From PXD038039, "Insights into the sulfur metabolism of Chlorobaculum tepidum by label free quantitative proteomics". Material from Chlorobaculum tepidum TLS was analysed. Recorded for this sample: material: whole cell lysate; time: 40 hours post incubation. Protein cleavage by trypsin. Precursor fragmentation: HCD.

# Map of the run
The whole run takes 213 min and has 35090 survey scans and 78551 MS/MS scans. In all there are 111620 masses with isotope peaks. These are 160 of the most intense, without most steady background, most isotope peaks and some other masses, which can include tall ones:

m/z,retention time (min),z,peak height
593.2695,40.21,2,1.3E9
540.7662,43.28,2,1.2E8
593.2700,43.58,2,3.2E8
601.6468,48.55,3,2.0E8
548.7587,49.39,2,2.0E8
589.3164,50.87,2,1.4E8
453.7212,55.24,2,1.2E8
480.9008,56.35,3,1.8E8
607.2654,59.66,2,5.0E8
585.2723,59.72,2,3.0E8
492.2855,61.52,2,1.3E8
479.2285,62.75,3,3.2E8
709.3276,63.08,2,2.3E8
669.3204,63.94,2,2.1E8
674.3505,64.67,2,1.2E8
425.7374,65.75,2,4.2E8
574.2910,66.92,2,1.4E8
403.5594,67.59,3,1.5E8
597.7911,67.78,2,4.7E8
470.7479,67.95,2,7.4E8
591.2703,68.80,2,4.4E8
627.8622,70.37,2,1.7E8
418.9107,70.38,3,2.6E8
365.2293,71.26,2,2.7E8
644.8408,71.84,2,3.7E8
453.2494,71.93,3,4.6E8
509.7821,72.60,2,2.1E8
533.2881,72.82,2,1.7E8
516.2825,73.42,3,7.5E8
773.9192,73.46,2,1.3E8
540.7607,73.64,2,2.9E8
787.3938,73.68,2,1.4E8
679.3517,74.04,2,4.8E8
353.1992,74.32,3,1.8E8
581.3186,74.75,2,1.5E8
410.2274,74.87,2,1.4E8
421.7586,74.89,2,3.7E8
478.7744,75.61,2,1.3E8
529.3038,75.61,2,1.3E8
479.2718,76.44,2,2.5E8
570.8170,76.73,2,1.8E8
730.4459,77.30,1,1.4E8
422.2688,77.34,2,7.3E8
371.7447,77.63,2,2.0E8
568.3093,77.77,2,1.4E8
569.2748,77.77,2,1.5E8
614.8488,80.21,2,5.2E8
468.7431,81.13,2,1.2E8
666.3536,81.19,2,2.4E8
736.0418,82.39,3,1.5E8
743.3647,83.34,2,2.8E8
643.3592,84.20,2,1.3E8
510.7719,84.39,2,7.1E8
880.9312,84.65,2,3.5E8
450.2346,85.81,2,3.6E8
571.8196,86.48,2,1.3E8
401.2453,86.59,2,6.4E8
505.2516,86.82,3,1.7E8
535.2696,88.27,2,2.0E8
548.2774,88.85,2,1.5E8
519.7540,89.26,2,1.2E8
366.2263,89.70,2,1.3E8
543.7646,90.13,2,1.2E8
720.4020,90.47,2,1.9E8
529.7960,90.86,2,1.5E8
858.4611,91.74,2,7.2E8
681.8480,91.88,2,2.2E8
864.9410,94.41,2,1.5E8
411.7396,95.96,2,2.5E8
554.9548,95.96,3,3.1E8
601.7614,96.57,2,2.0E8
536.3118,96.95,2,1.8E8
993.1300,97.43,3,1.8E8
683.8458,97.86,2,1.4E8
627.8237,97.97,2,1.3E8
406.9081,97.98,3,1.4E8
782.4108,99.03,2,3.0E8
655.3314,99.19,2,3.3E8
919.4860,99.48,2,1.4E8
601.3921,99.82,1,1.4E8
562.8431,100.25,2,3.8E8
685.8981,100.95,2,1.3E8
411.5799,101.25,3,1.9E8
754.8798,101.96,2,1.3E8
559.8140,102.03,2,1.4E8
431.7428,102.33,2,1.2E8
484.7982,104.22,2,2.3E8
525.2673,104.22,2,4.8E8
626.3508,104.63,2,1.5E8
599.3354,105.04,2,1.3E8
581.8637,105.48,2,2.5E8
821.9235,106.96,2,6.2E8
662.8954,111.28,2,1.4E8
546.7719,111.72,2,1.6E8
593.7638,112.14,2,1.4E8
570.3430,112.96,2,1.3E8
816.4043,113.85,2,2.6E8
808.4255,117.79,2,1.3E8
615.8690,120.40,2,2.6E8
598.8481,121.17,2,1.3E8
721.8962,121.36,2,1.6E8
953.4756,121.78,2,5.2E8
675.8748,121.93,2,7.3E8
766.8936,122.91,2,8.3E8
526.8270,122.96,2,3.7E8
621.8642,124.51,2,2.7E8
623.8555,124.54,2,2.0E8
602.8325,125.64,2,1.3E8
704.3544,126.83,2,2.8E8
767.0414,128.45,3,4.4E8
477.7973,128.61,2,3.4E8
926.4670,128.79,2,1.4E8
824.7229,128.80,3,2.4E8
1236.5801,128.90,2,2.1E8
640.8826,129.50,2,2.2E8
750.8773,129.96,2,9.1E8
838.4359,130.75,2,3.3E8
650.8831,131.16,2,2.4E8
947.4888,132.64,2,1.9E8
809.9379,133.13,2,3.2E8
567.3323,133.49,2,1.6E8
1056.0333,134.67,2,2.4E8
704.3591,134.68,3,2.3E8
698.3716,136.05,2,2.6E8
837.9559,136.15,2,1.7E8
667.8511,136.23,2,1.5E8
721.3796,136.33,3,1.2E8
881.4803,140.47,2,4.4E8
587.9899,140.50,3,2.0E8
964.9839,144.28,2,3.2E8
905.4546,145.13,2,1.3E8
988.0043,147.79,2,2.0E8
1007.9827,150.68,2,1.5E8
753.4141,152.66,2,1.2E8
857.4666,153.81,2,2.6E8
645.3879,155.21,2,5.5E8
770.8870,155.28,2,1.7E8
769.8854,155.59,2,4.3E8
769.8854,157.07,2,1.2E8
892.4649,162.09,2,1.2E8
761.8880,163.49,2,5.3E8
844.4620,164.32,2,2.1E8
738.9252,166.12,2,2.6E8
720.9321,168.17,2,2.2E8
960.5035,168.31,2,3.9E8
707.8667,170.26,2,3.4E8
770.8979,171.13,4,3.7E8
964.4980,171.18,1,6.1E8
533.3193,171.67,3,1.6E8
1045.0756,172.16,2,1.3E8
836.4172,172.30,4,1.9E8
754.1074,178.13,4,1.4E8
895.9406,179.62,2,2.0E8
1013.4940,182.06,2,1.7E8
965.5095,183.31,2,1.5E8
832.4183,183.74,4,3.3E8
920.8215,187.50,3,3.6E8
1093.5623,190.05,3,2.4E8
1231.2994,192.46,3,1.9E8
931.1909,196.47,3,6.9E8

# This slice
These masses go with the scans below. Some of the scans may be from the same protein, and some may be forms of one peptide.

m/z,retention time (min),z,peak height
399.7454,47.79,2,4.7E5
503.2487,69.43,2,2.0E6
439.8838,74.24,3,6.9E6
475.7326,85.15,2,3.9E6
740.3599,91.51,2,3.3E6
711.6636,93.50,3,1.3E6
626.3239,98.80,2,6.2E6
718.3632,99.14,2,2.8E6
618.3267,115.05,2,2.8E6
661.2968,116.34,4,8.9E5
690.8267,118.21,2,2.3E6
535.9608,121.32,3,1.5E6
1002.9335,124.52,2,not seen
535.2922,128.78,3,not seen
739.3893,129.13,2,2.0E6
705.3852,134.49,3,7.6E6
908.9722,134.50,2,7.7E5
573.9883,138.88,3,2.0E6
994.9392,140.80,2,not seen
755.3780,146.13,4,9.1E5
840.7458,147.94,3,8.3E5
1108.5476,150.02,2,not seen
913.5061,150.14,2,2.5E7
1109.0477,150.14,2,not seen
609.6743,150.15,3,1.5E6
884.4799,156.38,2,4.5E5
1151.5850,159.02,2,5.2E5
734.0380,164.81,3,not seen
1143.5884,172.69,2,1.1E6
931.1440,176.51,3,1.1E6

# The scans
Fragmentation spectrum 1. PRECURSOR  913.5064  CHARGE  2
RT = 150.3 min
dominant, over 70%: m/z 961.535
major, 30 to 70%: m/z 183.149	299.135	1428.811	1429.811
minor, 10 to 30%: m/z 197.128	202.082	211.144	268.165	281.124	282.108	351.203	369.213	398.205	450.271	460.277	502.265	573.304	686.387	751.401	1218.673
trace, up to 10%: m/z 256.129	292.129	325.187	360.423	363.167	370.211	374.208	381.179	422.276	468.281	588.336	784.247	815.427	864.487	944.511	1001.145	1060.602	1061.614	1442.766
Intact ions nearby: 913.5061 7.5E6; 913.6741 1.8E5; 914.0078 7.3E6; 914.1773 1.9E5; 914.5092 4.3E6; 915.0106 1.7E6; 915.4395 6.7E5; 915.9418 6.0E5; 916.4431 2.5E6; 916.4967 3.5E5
Ranking:
  NSPVPIGTVPLYQALEK (secure, 99%)
Protein: Phosphomethylpyrimidine synthase (thiC, Q8KCH9)
Fragment ions: 460.277: y4, 588.336: y5, 751.401: y6, 864.487: y7, 961.535: y8, 1060.602: y9, 1218.673: y11, 1428.811: y13, 202.082: b2, 299.135: b3, 398.205: b4, 281.124: b3-H2O, 282.108: b3-NH3, 381.179: b4-NH3, 944.511: b10-H2O, 370.211: a4, 183.149: PI-CO internal, 197.128: PV internal, 211.144: PI internal, 268.165: PIG internal, 292.129: YQ internal, 363.167: YQA internal, 369.213: PIGT internal, 374.208: PLY internal, 468.281: PIGTV internal, 502.265: PLYQ internal, 573.304: PLYQA internal, 686.387: PLYQAL internal, 1061.614: y9 13C, 1429.811: y13 13C

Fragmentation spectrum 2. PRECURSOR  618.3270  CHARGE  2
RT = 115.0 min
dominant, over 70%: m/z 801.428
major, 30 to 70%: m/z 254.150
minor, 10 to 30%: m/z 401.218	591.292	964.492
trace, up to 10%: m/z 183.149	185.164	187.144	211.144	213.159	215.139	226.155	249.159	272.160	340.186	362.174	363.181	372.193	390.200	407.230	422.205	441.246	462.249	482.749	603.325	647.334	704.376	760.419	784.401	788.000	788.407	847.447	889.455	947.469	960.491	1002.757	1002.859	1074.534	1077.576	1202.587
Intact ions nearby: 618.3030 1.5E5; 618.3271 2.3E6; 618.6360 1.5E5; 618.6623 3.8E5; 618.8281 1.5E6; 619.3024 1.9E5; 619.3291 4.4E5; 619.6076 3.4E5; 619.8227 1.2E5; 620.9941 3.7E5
Ranking:
  GTIYPIEVGMR (secure, 99%)
Protein: Phosphomethylpyrimidine synthase (thiC, Q8KCH9)
Fragment ions: 363.181: y3, 462.249: y4, 591.292: y5, 704.376: y6, 801.428: y7, 401.218: y7 2+, 964.492: y8, 482.749: y8 2+, 1077.576: y9, 272.160: b3, 784.401: y7-NH3, 947.469: y8-NH3, 254.150: b3-H2O, 183.149: PI-CO internal, 187.144: TI-CO internal, 211.144: PI internal, 215.139: TI internal, 340.186: PIE internal

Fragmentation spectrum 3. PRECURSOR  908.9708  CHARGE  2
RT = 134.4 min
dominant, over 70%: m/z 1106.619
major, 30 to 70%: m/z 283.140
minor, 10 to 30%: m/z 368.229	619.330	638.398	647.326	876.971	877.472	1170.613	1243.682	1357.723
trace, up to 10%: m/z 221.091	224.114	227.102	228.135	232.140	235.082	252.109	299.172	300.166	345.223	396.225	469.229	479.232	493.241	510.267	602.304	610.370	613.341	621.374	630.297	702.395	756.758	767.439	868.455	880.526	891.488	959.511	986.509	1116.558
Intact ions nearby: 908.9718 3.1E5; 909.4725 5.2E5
Ranking:
  PANINHPEIEPM[Oxidation]IIGR (secure, 98%)
Protein: Phosphomethylpyrimidine synthase (thiC, Q8KCH9)
Fragment ions: 232.140: y2, 345.223: y3, 702.395: y6, 1170.613: y10, 283.140: b3, 396.225: b4, 510.267: b5, 647.326: b6, 986.509: b9, 638.398: y6-CH4SO, 767.439: y7-CH4SO, 880.526: y8-CH4SO, 1106.619: y10-CH4SO, 1243.682: y11-CH4SO, 1357.723: y12-CH4SO, 493.241: b5-NH3, 630.297: b6-NH3, 368.229: a4, 619.330: a6, 876.971: precursor-CH4SO 2+, 299.172: ANI internal, 469.229: PEIE internal, 479.232: NINH internal, 877.472: precursor-CH4SO 2+ 13C

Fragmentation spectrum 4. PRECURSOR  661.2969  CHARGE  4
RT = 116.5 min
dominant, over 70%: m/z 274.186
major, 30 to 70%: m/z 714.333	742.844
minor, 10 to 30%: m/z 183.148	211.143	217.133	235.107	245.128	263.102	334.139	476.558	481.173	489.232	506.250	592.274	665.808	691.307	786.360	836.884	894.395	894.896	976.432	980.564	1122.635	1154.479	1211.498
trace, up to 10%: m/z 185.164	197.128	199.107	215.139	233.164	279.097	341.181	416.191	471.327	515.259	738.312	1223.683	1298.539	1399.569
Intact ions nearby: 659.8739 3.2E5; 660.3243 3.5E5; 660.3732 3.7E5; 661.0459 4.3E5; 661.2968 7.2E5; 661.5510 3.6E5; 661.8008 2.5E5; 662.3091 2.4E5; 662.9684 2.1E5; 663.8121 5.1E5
Ranking:
  FDAM[Oxidation]PLYDTSGPFGDAEREHDVR as its M+1 isotope (secure, 99%)
Protein: Phosphomethylpyrimidine synthase (thiC, Q8KCH9)
Fragment ions: 274.186: y2, 506.250: y8 2+, 592.274: y10 2+, 665.808: y11 2+, 714.333: y12 2+, 476.558: y12 3+, 742.844: y13 2+, 786.360: y14 2+, 836.884: y15 2+, 894.395: y16 2+, 263.102: b2, 334.139: b3, 481.173: b4, 691.307: b6, 235.107: a2, 183.148: PL-CO internal, 211.143: PL internal, 217.133: PF-CO internal, 245.128: PF internal, 279.097: YD internal, 489.232: PLYD internal, 894.896: y16 2+ 13C

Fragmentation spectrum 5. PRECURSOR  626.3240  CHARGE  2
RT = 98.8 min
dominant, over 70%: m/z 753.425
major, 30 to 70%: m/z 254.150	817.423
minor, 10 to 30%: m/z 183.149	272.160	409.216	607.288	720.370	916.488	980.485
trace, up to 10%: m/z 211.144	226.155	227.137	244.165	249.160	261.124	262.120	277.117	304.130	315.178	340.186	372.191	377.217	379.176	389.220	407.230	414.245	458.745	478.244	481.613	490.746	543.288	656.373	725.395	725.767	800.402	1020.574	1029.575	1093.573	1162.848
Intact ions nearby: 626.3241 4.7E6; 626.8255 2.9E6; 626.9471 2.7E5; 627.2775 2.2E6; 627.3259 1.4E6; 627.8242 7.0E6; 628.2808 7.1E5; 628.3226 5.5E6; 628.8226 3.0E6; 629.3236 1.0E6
Against scan 2, the neutral mass is about 15.99 Da heavier. The peaks in common include that scan's b3. Shifted by that mass: scan 2's y3 to 379.176, y4 to 478.244, y5 to 607.288, y6 to 720.370, y7 to 817.423.
Ranking:
  GTIYPIEVGM[Oxidation]R (secure, 99%)
Protein: Phosphomethylpyrimidine synthase (thiC, Q8KCH9)
Fragment ions: 379.176: y3, 478.244: y4, 607.288: y5, 720.370: y6, 817.423: y7, 409.216: y7 2+, 980.485: y8, 490.746: y8 2+, 1093.573: y9, 272.160: b3, 315.178: y3-CH4SO, 414.245: y4-CH4SO, 543.288: y5-CH4SO, 656.373: y6-CH4SO, 753.425: y7-CH4SO, 800.402: y7-NH3, 377.217: y7-CH4SO 2+, 916.488: y8-CH4SO, 458.745: y8-CH4SO 2+, 1029.575: y9-CH4SO, 254.150: b3-H2O, 244.165: a3, 183.149: PI-CO internal, 211.144: PI internal, 261.124: YP internal, 304.130: VGM[Oxidation] internal, 340.186: PIE internal

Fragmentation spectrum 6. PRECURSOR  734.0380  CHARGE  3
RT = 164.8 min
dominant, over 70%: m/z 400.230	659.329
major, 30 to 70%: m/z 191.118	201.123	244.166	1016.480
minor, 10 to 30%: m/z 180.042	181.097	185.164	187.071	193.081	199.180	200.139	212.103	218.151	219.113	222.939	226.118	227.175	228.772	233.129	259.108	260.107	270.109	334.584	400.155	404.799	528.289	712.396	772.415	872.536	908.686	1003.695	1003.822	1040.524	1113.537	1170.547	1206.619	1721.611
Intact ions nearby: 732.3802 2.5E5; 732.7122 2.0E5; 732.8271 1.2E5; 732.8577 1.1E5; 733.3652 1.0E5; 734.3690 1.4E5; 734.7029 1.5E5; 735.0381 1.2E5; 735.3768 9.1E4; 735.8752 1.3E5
Ranking:
  LLEDGLIEFGPDEIMQPQR (probable, 90%)
Protein: site-specific DNA-methyltransferase (adenine-specific) (mod, Q8KDY6)
Fragment ions: 400.230: y3, 528.289: y4, 659.329: y5, 772.415: y6, 1016.480: y8, 1113.537: y9, 1170.547: y10, 227.175: b2, 199.180: a2, 270.109: GPD internal

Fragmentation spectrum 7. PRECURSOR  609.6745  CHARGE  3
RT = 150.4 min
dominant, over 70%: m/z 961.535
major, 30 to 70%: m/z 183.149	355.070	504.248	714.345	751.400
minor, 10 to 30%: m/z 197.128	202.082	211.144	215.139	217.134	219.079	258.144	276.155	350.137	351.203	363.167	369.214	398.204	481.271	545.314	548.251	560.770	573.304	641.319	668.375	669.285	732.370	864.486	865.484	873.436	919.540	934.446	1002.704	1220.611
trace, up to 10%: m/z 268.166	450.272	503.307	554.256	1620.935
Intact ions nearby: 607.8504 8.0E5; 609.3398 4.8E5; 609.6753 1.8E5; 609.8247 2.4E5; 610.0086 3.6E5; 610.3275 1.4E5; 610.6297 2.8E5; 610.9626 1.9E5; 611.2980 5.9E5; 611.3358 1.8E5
Ranking:
  NSPVPIGTVPLYQALEK as its M+1 isotope (probable, 90%)
Protein: Phosphomethylpyrimidine synthase (thiC, Q8KCH9)
Fragment ions: 276.155: y2, 751.400: y6, 864.486: y7, 961.535: y8, 481.271: y8 2+, 202.082: b2, 398.204: b4, 865.484: b9, 258.144: y2-H2O, 268.166: PIG internal, 363.167: YQA internal, 369.214: PIGT internal, 573.304: PLYQA internal

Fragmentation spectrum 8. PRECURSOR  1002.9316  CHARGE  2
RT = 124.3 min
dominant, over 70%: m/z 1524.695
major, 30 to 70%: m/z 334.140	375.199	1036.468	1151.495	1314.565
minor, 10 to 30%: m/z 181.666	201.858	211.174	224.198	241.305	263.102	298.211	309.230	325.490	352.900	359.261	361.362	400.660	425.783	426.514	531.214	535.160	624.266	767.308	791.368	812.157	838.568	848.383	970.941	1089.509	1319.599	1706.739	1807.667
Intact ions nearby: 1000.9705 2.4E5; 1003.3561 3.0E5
Ranking:
  FDAM[Oxidation]PLYDTSGPFGDAER (secure, 99%)
Protein: Phosphomethylpyrimidine synthase (thiC, Q8KCH9)
Fragment ions: 375.199: y3, 791.368: y7, 848.383: y8, 1036.468: y10, 1151.495: y11, 1314.565: y12, 1524.695: y14, 263.102: b2, 334.140: b3, 970.941: precursor-CH4SO 2+
Probably mixed in: ALLSGNETEAANFANYYR [z=2] - 298.211: b3, 1089.509: y9, 1319.599: y11, 1706.739: y15

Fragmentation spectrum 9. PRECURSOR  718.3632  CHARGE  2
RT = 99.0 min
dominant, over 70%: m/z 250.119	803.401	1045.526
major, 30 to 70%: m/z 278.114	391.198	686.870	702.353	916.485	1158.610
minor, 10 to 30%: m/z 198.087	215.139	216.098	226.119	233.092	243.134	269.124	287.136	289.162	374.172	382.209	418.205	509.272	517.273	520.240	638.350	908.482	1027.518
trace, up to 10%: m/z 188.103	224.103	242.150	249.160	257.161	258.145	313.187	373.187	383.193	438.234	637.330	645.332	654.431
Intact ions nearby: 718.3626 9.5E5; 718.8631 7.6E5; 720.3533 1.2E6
Ranking:
  NYLELTGQVEGGR (secure, 99%)
Protein: site-specific DNA-methyltransferase (adenine-specific) (mod, Q8KDY6)
Fragment ions: 289.162: y3, 418.205: y4, 517.273: y5, 645.332: y6, 702.353: y7, 803.401: y8, 916.485: y9, 1045.526: y10, 1158.610: y11, 278.114: b2, 391.198: b3, 520.240: b4, 1027.518: y10-H2O, 373.187: b3-H2O, 374.172: b3-NH3, 250.119: a2, 215.139: LT internal, 243.134: LE internal, 269.124: TGQ-H2O internal, 287.136: TGQ internal

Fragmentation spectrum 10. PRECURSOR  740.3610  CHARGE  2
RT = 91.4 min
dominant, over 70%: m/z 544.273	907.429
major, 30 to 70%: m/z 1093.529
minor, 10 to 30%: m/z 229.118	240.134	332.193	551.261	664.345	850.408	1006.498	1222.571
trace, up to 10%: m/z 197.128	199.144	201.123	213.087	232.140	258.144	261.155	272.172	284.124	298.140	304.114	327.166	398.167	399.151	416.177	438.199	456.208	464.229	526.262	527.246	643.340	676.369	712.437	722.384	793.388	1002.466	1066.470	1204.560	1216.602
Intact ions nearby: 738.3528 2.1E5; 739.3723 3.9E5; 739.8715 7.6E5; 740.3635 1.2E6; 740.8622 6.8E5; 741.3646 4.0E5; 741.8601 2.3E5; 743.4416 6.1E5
Ranking:
  GTVESVGGELSMTGR (secure, 99%)
Protein: Phosphomethylpyrimidine synthase (thiC, Q8KCH9)
Fragment ions: 232.140: y2, 464.229: y4, 551.261: y5, 664.345: y6, 793.388: y7, 850.408: y8, 907.429: y9, 1006.498: y10, 1093.529: y11, 1222.571: y12, 258.144: b3, 1204.560: y12-H2O, 240.134: b3-H2O, 456.208: b5-H2O, 201.123: TV internal, 229.118: VE internal

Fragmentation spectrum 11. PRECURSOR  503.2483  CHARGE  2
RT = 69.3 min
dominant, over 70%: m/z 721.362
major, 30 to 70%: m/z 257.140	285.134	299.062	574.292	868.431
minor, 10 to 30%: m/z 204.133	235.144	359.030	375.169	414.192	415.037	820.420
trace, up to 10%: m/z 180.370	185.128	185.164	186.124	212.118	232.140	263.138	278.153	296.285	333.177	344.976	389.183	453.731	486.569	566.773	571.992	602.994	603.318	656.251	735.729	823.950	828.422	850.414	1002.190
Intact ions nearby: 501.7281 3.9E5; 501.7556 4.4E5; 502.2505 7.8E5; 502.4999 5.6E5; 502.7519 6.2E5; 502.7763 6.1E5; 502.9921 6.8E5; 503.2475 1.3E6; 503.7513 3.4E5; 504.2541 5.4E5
Ranking:
  HFFGPASSR (probable, 90%)
Protein: Phosphomethylpyrimidine synthase (thiC, Q8KCH9)
Fragment ions: 574.292: y6, 721.362: y7, 868.431: y8, 285.134: b2, 850.414: y8-H2O, 414.192: b3-H2O, 257.140: a2

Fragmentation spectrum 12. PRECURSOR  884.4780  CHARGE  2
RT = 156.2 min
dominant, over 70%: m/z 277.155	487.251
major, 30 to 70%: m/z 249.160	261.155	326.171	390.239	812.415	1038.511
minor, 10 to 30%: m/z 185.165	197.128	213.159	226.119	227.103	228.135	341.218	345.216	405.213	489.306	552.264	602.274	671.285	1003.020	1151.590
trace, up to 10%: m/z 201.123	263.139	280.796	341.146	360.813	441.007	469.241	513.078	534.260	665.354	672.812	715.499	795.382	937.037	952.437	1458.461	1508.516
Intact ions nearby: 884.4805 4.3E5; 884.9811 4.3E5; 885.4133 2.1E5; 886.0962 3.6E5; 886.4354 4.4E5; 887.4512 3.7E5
Ranking:
  YILVQLPEPLDPENK (secure, 99%)
Protein: site-specific DNA-methyltransferase (adenine-specific) (mod, Q8KDY6)
Fragment ions: 261.155: y2, 487.251: y4, 602.274: y5, 812.415: y7, 1038.511: y9, 1151.590: y10, 277.155: b2, 390.239: b3, 489.306: b4, 469.241: y4-H2O, 795.382: y7-NH3, 249.160: a2, 185.165: LV-CO internal, 213.159: LV internal, 227.103: PE internal, 228.135: VQ internal, 326.171: PLD internal, 341.146: PEN internal, 341.218: LVQ internal, 552.264: PEPLD internal

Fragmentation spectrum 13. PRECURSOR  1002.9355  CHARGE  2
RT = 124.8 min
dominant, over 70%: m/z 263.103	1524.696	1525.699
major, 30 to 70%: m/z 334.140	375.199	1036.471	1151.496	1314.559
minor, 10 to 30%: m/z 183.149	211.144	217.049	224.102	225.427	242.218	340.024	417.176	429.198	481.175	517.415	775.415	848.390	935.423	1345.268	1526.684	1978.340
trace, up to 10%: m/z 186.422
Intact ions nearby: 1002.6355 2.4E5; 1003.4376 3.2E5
The same precursor as scan 8. Recurring here: scan 8's b2, b3, y3, y8, y10, y11, y12 and y14.
Ranking:
  FDAM[Oxidation]PLYDTSGPFGDAER (secure, 99%)
Protein: Phosphomethylpyrimidine synthase (thiC, Q8KCH9)
Fragment ions: 375.199: y3, 848.390: y8, 935.423: y9, 1036.471: y10, 1151.496: y11, 1314.559: y12, 1524.696: y14, 263.103: b2, 334.140: b3, 481.175: b4, 417.176: b4-CH4SO, 183.149: PL-CO internal, 211.144: PL internal, 1525.699: y14 13C

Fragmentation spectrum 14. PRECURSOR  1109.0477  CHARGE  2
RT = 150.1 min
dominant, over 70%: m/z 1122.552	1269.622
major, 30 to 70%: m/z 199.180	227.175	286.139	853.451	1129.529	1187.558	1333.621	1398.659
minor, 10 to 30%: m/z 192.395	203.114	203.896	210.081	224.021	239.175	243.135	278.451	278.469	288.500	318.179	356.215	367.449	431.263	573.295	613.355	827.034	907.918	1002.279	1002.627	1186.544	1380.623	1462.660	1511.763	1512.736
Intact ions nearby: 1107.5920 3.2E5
Ranking:
  LLEDGLIEFGPDEIM[Oxidation]QPQR as its M+1 isotope (probable, 90%)
Protein: site-specific DNA-methyltransferase (adenine-specific) (mod, Q8KDY6)
Fragment ions: 1129.529: y9, 1186.544: y10, 1333.621: y11, 1462.660: y12, 227.175: b2, 356.215: b3, 853.451: y7-CH4SO, 1122.552: y10-CH4SO, 1269.622: y11-CH4SO, 1398.659: y12-CH4SO, 199.180: a2, 286.139: DGL internal, 1187.558: y10 13C

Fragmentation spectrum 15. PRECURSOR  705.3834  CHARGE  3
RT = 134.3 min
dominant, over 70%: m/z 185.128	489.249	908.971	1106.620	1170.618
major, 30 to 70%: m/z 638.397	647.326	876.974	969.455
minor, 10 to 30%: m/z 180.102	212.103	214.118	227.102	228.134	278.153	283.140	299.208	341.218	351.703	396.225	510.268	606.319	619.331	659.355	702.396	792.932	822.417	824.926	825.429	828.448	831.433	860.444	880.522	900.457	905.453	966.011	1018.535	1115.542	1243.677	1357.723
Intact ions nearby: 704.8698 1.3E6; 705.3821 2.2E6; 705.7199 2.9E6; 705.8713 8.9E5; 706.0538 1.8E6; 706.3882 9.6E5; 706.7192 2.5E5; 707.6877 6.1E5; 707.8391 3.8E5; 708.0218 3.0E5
Ranking:
  AIIPANINHPEIEPM[Oxidation]IIGR (probable, 90%)
Protein: Phosphomethylpyrimidine synthase (thiC, Q8KCH9)
Fragment ions: 702.396: y6, 351.703: y6 2+, 831.433: y7, 824.926: y14 2+, 860.444: y15 2+, 908.971: y16 2+, 606.319: y16 3+, 185.128: b2, 1170.618: b11, 638.397: y6-CH4SO, 880.522: y8-CH4SO, 1106.620: y10-CH4SO, 1243.677: y11-CH4SO, 1357.723: y12-CH4SO, 792.932: y14-CH4SO 2+, 828.448: y15-CH4SO 2+, 876.974: y16-CH4SO 2+, 900.457: y16-NH3 2+, 283.140: PAN internal, 396.225: IPAN internal, 510.268: PANIN internal, 647.326: PANINH internal, 825.429: y14 2+ 13C

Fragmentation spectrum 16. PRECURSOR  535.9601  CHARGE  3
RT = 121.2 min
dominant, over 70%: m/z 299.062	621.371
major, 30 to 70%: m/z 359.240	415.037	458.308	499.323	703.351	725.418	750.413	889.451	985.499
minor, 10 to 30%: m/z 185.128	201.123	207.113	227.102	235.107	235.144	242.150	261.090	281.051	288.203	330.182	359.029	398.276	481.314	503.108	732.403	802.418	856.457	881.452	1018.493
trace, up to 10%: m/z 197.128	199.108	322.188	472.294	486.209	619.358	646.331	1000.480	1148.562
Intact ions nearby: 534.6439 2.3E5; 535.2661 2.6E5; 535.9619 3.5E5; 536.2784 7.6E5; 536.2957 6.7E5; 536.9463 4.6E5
Ranking:
  KGIVTPEMEYVAIR (secure, 99%)
Protein: Phosphomethylpyrimidine synthase (thiC, Q8KCH9)
Fragment ions: 288.203: y2, 359.240: y3, 458.308: y4, 621.371: y5, 750.413: y6, 881.452: y7, 398.276: b4, 499.323: b5, 725.418: b7, 856.457: b8, 985.499: b9, 1148.562: b10, 732.403: y6-H2O, 481.314: b5-H2O, 185.128: AI internal, 199.108: TP internal, 201.123: VT internal, 227.102: PE internal, 261.090: EM internal
Probably mixed in: FSLAGIESVGGYHAAK [z=3] - 235.107: b2, 646.331: y6, 703.351: y7, 802.418: y8, 889.451: y9, 1018.493: y10

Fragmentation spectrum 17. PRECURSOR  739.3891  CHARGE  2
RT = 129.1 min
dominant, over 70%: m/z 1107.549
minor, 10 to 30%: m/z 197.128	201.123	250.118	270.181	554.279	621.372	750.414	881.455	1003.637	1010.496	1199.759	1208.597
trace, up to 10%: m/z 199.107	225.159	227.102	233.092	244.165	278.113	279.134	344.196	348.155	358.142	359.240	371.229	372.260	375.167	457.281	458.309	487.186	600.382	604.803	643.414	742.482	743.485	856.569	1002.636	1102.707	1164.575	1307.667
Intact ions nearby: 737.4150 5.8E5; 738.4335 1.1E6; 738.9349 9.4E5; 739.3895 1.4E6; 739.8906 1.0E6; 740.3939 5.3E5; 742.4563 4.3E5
Compared with scan 16, this peptide measures about 128.09 Da lighter. The peaks in common include that scan's y3, y4, y5, y6 and y7. Moved by the same mass: scan 16's b4 to 270.181 (b3 here), b5 to 371.229 (b4 here).
Ranking:
  GIVTPEMEYVAIR (secure, 99%)
Protein: Phosphomethylpyrimidine synthase (thiC, Q8KCH9)
Fragment ions: 359.240: y3, 458.309: y4, 621.372: y5, 750.414: y6, 881.455: y7, 1010.496: y8, 1107.549: y9, 554.279: y9 2+, 1208.597: y10, 604.803: y10 2+, 1307.667: y11, 270.181: b3, 371.229: b4, 199.107: TP internal, 201.123: VT internal, 227.102: PE internal, 358.142: PEM internal, 487.186: PEME internal
Probably mixed in: NYPVFLVTAVKPK [z=2] - 244.165: y2, 278.113: b2, 372.260: y3, 375.167: b3, 643.414: y6, 742.482: y7, 1002.636: y9

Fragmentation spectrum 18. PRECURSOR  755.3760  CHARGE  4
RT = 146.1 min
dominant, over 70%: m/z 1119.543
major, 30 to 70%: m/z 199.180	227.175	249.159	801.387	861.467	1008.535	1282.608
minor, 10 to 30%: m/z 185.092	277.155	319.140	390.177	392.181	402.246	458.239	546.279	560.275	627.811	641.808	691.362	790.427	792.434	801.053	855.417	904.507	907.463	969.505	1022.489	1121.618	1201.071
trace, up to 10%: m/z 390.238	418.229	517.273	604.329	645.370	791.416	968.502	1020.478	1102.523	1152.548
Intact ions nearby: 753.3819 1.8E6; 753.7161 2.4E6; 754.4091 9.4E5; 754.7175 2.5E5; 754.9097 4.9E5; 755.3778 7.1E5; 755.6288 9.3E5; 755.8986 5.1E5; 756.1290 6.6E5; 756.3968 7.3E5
Ranking:
  LIYIDPPYNTGKDFVYPDDFKDNIR (secure, 99%)
Protein: site-specific DNA-methyltransferase (adenine-specific) (mod, Q8KDY6)
Fragment ions: 402.246: y3, 517.273: y4, 645.370: y5, 792.434: y6, 907.463: y7, 1022.489: y8, 1119.543: y9, 560.275: y9 2+, 1282.608: y10, 641.808: y10 2+, 1152.548: y19 2+, 1201.071: y20 2+, 801.053: y20 3+, 227.175: b2, 390.238: b3, 1102.523: y9-NH3, 199.180: a2, 249.159: IY-CO internal, 277.155: IY internal, 392.181: YID internal, 801.387: y20 3+ 13C

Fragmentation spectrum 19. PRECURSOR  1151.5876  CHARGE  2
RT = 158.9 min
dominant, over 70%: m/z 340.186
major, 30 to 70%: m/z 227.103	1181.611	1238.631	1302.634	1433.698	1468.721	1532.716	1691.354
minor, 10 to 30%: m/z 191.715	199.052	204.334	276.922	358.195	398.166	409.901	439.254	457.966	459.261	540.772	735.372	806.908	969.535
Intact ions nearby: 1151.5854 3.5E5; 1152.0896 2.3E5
Ranking:
  ALFPELVTEGPDGAAVNM[Oxidation]DVLK (uncertain, 60%)
  other (uncertain, 40%)
Protein: site-specific DNA-methyltransferase (adenine-specific) (mod, Q8KDY6), if the peptide is right
Fragment ions: 735.372: y6, 1302.634: y13, 1532.716: y15, 1468.721: b15, 969.535: y10-CH4SO, 1181.611: y12-CH4SO, 1238.631: y13-CH4SO, 340.186: PEL internal, 439.254: PELV internal

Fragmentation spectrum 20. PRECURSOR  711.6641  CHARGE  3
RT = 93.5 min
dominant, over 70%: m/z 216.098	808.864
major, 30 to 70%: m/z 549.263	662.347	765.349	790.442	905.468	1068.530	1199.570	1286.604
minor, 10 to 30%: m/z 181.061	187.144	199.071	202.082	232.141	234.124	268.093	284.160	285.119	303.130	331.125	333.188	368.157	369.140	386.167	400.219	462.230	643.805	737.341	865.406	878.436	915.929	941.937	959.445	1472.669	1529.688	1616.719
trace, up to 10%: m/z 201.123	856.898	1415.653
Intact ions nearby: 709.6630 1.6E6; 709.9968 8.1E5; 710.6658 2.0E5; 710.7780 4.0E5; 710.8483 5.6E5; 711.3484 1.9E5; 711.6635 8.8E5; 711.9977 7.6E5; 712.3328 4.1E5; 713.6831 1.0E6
Ranking:
  SQSTLSGGESMYDKLSETGR (secure, 99%)
Protein: site-specific DNA-methyltransferase (adenine-specific) (mod, Q8KDY6)
Fragment ions: 232.141: y2, 333.188: y3, 462.230: y4, 549.263: y5, 662.347: y6, 790.442: y7, 905.468: y8, 1068.530: y9, 1199.570: y10, 1286.604: y11, 643.805: y11 2+, 1415.653: y12, 1472.669: y13, 1529.688: y14, 765.349: y14 2+, 1616.719: y15, 808.864: y15 2+, 865.406: y16 2+, 915.929: y17 2+, 959.445: y18 2+, 216.098: b2, 303.130: b3, 856.898: y16-NH3 2+, 199.071: b2-NH3, 285.119: b3-H2O, 386.167: b4-H2O, 201.123: LS internal, 202.082: SGG internal, 331.125: SGGE internal

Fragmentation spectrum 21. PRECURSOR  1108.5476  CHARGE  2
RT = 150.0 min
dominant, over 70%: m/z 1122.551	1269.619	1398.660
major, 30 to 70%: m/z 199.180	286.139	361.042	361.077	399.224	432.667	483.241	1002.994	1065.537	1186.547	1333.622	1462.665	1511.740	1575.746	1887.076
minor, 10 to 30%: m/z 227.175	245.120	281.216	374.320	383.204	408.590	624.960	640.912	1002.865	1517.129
Ranking:
  LLEDGLIEFGPDEIM[Oxidation]QPQR (probable, 90%)
Protein: site-specific DNA-methyltransferase (adenine-specific) (mod, Q8KDY6)
Fragment ions: 1186.547: y10, 1333.622: y11, 1462.665: y12, 1575.746: y13, 227.175: b2, 383.204: y3-NH3, 1065.537: y9-CH4SO, 1122.551: y10-CH4SO, 1269.619: y11-CH4SO, 1398.660: y12-CH4SO, 1511.740: y13-CH4SO, 199.180: a2, 286.139: DGL internal, 399.224: DGLI internal

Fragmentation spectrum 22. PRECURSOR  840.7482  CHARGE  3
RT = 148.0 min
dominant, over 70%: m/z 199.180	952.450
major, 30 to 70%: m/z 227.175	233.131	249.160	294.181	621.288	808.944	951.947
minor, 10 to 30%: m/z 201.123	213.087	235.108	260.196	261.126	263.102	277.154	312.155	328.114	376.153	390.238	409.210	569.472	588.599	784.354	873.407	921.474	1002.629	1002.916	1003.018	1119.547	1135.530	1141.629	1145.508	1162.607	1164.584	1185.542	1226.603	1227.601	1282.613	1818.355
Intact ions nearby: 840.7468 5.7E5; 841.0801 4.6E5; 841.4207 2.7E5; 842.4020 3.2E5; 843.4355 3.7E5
Relative to scan 18, the neutral mass is about 498.25 Da lighter. Recurring here: scan 18's b2 and b3. Moved by the same mass, divided by the ion's charge: that scan's y6 to 294.181 (y2 here), y7 to 409.210 (y3 here), y9 to 621.288 (y5 here), y10 to 784.354 (y6 here), y20 2+ to 951.947 (y16 2+ here).
Ranking:
  LIYIDPPYNTGKDFVYPDDFK (probable, 90%)
Protein: site-specific DNA-methyltransferase (adenine-specific) (mod, Q8KDY6)
Fragment ions: 294.181: y2, 409.210: y3, 621.288: y5, 784.354: y6, 1145.508: y9, 951.947: y16 2+, 227.175: b2, 390.238: b3, 277.154: y2-NH3, 199.180: a2, 328.114: PDD internal, 952.450: y16 2+ 13C

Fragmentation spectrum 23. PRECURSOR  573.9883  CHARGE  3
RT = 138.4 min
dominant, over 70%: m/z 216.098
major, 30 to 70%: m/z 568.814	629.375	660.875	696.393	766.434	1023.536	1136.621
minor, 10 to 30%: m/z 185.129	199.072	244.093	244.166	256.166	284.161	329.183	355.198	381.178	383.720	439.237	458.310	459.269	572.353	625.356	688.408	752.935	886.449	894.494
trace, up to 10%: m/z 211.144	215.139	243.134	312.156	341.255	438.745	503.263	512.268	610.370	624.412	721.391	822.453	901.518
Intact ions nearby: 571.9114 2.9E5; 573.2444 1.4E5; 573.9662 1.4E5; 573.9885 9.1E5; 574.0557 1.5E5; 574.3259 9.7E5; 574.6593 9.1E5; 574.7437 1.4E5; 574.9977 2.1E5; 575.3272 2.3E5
Ranking:
  TNLAAILEQHGIANVR (secure, 99%)
Protein: site-specific DNA-methyltransferase (adenine-specific) (mod, Q8KDY6)
Fragment ions: 459.269: y4, 572.353: y5, 629.375: y6, 766.434: y7, 383.720: y7 2+, 894.494: y8, 1023.536: y9, 512.268: y9 2+, 1136.621: y10, 568.814: y10 2+, 625.356: y11 2+, 660.875: y12 2+, 696.393: y13 2+, 752.935: y14 2+, 216.098: b2, 329.183: b3, 439.237: y8-NH3 2+, 503.263: y9-H2O 2+, 199.072: b2-NH3, 312.156: b3-NH3, 185.129: LA internal, 215.139: LE-CO internal, 243.134: LE internal, 256.166: LAA internal

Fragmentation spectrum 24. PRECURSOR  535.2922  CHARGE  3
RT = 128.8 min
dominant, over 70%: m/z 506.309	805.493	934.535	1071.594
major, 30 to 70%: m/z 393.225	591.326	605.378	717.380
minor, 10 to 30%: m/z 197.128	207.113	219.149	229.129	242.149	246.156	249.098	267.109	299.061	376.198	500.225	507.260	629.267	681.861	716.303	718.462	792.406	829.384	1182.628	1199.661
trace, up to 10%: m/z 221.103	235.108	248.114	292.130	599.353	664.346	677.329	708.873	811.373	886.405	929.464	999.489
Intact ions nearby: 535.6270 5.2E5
Ranking:
  GIAYQHESLVLFAR (secure, 99%)
Protein: site-specific DNA-methyltransferase (adenine-specific) (mod, Q8KDY6)
Fragment ions: 246.156: y2, 393.225: y3, 506.309: y4, 605.378: y5, 718.462: y6, 805.493: y7, 934.535: y8, 1071.594: y9, 1199.661: y10, 681.861: y11 2+, 717.380: y12 2+, 242.149: b3, 886.405: b8, 999.489: b9, 229.129: y2-NH3, 376.198: y3-NH3, 1182.628: y10-NH3, 591.326: y10-H2O 2+, 708.873: y12-NH3 2+, 207.113: AY-CO internal, 235.108: AY internal, 249.098: HE-H2O internal, 267.109: HE internal, 292.130: YQ internal, 500.225: AYQH internal

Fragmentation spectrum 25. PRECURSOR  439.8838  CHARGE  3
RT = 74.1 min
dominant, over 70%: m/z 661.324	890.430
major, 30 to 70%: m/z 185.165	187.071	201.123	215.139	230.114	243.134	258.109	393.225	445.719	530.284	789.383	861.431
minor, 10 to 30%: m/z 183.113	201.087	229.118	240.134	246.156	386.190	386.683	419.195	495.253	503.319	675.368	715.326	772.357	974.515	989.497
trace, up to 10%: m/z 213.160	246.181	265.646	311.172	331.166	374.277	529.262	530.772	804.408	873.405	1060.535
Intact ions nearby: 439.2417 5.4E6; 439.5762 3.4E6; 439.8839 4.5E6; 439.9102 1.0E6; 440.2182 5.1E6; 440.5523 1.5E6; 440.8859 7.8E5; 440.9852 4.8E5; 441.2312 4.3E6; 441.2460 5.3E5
Ranking:
  AGEAVTQMHFAR (secure, 99%)
Protein: Phosphomethylpyrimidine synthase (thiC, Q8KCH9)
Fragment ions: 246.156: y2, 393.225: y3, 530.284: y4, 265.646: y4 2+, 661.324: y5, 331.166: y5 2+, 789.383: y6, 890.430: y7, 445.719: y7 2+, 989.497: y8, 495.253: y8 2+, 1060.535: y9, 530.772: y9 2+, 258.109: b3, 529.262: b6, 772.357: y6-NH3, 386.683: y6-NH3 2+, 873.405: y7-NH3, 230.114: a3, 183.113: VT-H2O internal, 187.071: GE internal, 201.087: EA internal, 201.123: VT internal
Probably mixed in: LEVLGEGDEKVK [z=3] - 243.134: b2, 246.181: y2, 374.277: y3, 503.319: y4, 675.368: y6, 804.408: y7, 861.431: y8, 974.515: y9

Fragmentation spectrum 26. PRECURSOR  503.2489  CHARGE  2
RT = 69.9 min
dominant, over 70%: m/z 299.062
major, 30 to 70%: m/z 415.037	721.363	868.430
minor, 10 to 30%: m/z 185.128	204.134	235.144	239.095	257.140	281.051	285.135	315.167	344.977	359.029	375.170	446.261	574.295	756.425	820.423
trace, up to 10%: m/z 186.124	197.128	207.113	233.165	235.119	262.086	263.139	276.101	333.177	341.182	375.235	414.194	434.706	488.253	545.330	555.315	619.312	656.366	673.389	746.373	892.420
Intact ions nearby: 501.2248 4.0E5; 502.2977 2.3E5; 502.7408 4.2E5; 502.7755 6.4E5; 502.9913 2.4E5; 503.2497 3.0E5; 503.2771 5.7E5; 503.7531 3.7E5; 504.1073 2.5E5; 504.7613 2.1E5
The same precursor as scan 11. Shared peaks include scan 11's b2, y6, y7 and y8.
Ranking:
  HFFGPASSR (probable, 90%)
Protein: Phosphomethylpyrimidine synthase (thiC, Q8KCH9)
Fragment ions: 574.295: y6, 721.363: y7, 868.430: y8, 285.135: b2, 414.194: b3-H2O, 257.140: a2
Probably mixed in: ALM[Oxidation]QVIEGK [z=2] - 185.128: b2, 204.134: y2, 333.177: y3, 446.261: y4, 545.330: y5, 673.389: y6, 820.423: y7

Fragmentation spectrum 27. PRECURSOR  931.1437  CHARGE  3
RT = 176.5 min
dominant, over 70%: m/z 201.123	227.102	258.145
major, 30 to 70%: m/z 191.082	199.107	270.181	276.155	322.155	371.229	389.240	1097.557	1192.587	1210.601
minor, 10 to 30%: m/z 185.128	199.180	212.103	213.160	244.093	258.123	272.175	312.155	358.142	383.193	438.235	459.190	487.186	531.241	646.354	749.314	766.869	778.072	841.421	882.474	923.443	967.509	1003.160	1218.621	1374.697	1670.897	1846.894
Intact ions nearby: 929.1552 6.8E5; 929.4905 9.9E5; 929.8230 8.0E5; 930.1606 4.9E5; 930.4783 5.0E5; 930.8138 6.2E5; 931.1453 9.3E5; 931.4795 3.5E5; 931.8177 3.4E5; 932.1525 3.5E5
Ranking:
  GIVTPEMEYVAIREN[Deamidated]QALEAWIEK as its M+1 isotope (favoured, 70%)
  GIVTPEMEYVAIRENQ[Deamidated]ALEAWIEK as its M+1 isotope (outside chance, 20%)
Protein: Phosphomethylpyrimidine synthase (thiC, Q8KCH9)
Fragment ions for the leading candidate: 276.155: y2, 389.240: y3, 646.354: y5, 967.509: y16 2+, 1097.557: y18 2+, 1210.601: y20 2+, 270.181: b3, 371.229: b4, 258.145: y2-H2O, 1192.587: b21-H2O 2+, 358.142: PEM internal, 459.190: TPEM internal, 487.186: PEME internal, 749.314: PEMEYV internal

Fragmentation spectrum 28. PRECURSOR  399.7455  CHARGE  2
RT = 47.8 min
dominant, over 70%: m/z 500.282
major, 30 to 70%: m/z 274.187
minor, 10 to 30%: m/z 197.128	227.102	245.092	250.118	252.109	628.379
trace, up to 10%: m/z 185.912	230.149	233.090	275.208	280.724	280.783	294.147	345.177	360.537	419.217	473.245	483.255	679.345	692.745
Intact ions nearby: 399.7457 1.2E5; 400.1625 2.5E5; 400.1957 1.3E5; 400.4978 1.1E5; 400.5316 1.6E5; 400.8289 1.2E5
Ranking: no confident match

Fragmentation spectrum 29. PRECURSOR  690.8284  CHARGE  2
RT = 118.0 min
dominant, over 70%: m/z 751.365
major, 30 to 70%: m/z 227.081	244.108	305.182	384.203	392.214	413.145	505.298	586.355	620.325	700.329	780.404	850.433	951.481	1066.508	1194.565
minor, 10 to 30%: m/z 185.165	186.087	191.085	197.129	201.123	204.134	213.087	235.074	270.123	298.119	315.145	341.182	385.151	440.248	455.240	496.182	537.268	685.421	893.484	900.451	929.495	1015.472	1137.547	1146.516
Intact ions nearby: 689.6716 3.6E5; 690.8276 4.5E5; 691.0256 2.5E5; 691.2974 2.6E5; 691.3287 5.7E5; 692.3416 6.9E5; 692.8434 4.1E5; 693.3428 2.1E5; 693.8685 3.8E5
Ranking:
  WGADTVMDLSTGK (secure, 99%)
Protein: Phosphomethylpyrimidine synthase (thiC, Q8KCH9)
Fragment ions: 204.134: y2, 305.182: y3, 392.214: y4, 505.298: y5, 620.325: y6, 751.365: y7, 850.433: y8, 951.481: y9, 1066.508: y10, 1137.547: y11, 1194.565: y12, 244.108: b2, 315.145: b3, 201.123: TV internal

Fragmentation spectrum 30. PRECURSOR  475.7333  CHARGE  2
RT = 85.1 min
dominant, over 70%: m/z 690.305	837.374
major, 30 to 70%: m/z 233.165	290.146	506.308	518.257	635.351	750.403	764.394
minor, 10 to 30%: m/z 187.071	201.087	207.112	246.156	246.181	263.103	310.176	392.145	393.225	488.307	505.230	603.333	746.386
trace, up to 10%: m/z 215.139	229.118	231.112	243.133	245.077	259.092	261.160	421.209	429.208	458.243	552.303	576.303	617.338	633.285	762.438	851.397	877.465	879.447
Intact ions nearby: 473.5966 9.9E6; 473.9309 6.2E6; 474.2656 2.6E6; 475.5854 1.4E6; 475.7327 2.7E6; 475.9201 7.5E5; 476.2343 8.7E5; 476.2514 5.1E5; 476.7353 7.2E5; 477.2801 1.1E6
Ranking:
  DAEELFAR (secure, 99%)
Protein: site-specific DNA-methyltransferase (adenine-specific) (mod, Q8KDY6)
Fragment ions: 246.156: y2, 393.225: y3, 506.308: y4, 635.351: y5, 764.394: y6, 187.071: b2, 617.338: y5-H2O, 746.386: y6-H2O

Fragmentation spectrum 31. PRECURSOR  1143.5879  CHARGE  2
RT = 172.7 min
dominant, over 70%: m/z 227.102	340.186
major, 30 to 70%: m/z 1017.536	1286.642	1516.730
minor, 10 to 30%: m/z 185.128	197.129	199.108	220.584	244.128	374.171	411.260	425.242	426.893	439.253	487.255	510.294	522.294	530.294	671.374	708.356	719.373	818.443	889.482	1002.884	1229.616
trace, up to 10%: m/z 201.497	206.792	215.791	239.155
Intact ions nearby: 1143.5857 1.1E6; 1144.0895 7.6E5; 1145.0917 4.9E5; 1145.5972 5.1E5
Ranking:
  ALFPELVTEGPDGAAVNMDVLK (probable, 90%)
Protein: site-specific DNA-methyltransferase (adenine-specific) (mod, Q8KDY6)
Fragment ions: 719.373: y6, 818.443: y7, 889.482: y8, 1017.536: y10, 1229.616: y12, 1286.642: y13, 1516.730: y15, 185.128: b2, 671.374: b6, 199.108: PE-CO internal, 227.102: PE internal, 340.186: PEL internal, 374.171: FPE internal, 439.253: PELV internal, 487.255: LFPE internal

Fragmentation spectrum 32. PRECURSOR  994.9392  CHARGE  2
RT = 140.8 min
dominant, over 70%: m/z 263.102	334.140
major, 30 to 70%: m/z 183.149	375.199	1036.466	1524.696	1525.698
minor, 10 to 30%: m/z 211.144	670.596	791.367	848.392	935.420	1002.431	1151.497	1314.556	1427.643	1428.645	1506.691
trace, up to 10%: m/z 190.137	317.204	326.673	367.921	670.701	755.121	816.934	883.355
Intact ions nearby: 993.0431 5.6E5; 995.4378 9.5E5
Compared with scan 8, this peptide measures about 15.98 Da lighter. Shared peaks include that scan's b3, y3, y7, y8, y10, y11, y12 and y14.
Ranking:
  FDAMPLYDTSGPFGDAER (secure, 99%)
Protein: Phosphomethylpyrimidine synthase (thiC, Q8KCH9)
Fragment ions: 375.199: y3, 791.367: y7, 848.392: y8, 935.420: y9, 1036.466: y10, 1151.497: y11, 1314.556: y12, 1427.643: y13, 1524.696: y14, 263.102: b2, 334.140: b3, 1506.691: y14-H2O, 183.149: PL-CO internal, 211.144: PL internal, 1428.645: y13 13C, 1525.698: y14 13C

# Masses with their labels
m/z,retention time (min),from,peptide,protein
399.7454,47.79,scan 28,not assigned,-
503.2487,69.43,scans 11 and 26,HFFGPASSR,thiC
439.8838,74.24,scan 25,AGEAVTQMHFAR,thiC
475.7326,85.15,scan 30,DAEELFAR,mod
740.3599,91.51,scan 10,GTVESVGGELSMTGR,thiC
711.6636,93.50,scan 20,SQSTLSGGESMYDKLSETGR,mod
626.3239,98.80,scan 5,GTIYPIEVGM[Oxidation]R,thiC
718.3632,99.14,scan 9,NYLELTGQVEGGR,mod
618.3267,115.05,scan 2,GTIYPIEVGMR,thiC
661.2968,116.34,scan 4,FDAM[Oxidation]PLYDTSGPFGDAEREHDVR as its M+1 isotope,thiC
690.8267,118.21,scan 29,WGADTVMDLSTGK,thiC
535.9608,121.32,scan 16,KGIVTPEMEYVAIR,thiC
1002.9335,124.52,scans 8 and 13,FDAM[Oxidation]PLYDTSGPFGDAER,thiC
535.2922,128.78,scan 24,GIAYQHESLVLFAR,mod
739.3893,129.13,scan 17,GIVTPEMEYVAIR,thiC
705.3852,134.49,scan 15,AIIPANINHPEIEPM[Oxidation]IIGR,thiC
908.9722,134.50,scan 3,PANINHPEIEPM[Oxidation]IIGR,thiC
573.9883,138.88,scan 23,TNLAAILEQHGIANVR,mod
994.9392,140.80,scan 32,FDAMPLYDTSGPFGDAER,thiC
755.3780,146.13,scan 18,LIYIDPPYNTGKDFVYPDDFKDNIR,mod
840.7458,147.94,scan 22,LIYIDPPYNTGKDFVYPDDFK,mod
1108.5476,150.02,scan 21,LLEDGLIEFGPDEIM[Oxidation]QPQR,mod
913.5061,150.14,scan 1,NSPVPIGTVPLYQALEK,thiC
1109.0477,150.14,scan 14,LLEDGLIEFGPDEIM[Oxidation]QPQR as its M+1 isotope,mod
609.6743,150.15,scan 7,NSPVPIGTVPLYQALEK as its M+1 isotope,thiC
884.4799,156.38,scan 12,YILVQLPEPLDPENK,mod
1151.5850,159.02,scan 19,ALFPELVTEGPDGAAVNM[Oxidation]DVLK (uncertain),"mod, if the peptide is right"
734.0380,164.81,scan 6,LLEDGLIEFGPDEIMQPQR,mod
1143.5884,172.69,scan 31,ALFPELVTEGPDGAAVNMDVLK,mod
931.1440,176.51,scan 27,GIVTPEMEYVAIREN[Deamidated]QALEAWIEK as its M+1 isotope (uncertain),thiC

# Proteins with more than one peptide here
- Scans 1, 2, 3, 4, 5, 7, 8, 10, 11, 13, 15, 16, 17, 25, 26, 27, 29 and 32: 13 peptides of Phosphomethylpyrimidine synthase (thiC, Q8KCH9). These scans cover residues 12-20, 25-35, 50-72, 87-101, 108-144, 164-182, 214-226 and 238-254 of its 556 residues.
- Scans 6, 9, 12, 14, 18, 20, 21, 22, 23, 24, 30 and 31: 10 peptides of site-specific DNA-methyltransferase (adenine-specific) (mod, Q8KDY6). These scans cover residues 26-47, 123-160, 239-260, 300-319, 368-386, 469-483 and 652-667 of its 669 residues. Scan 19 may belong here too.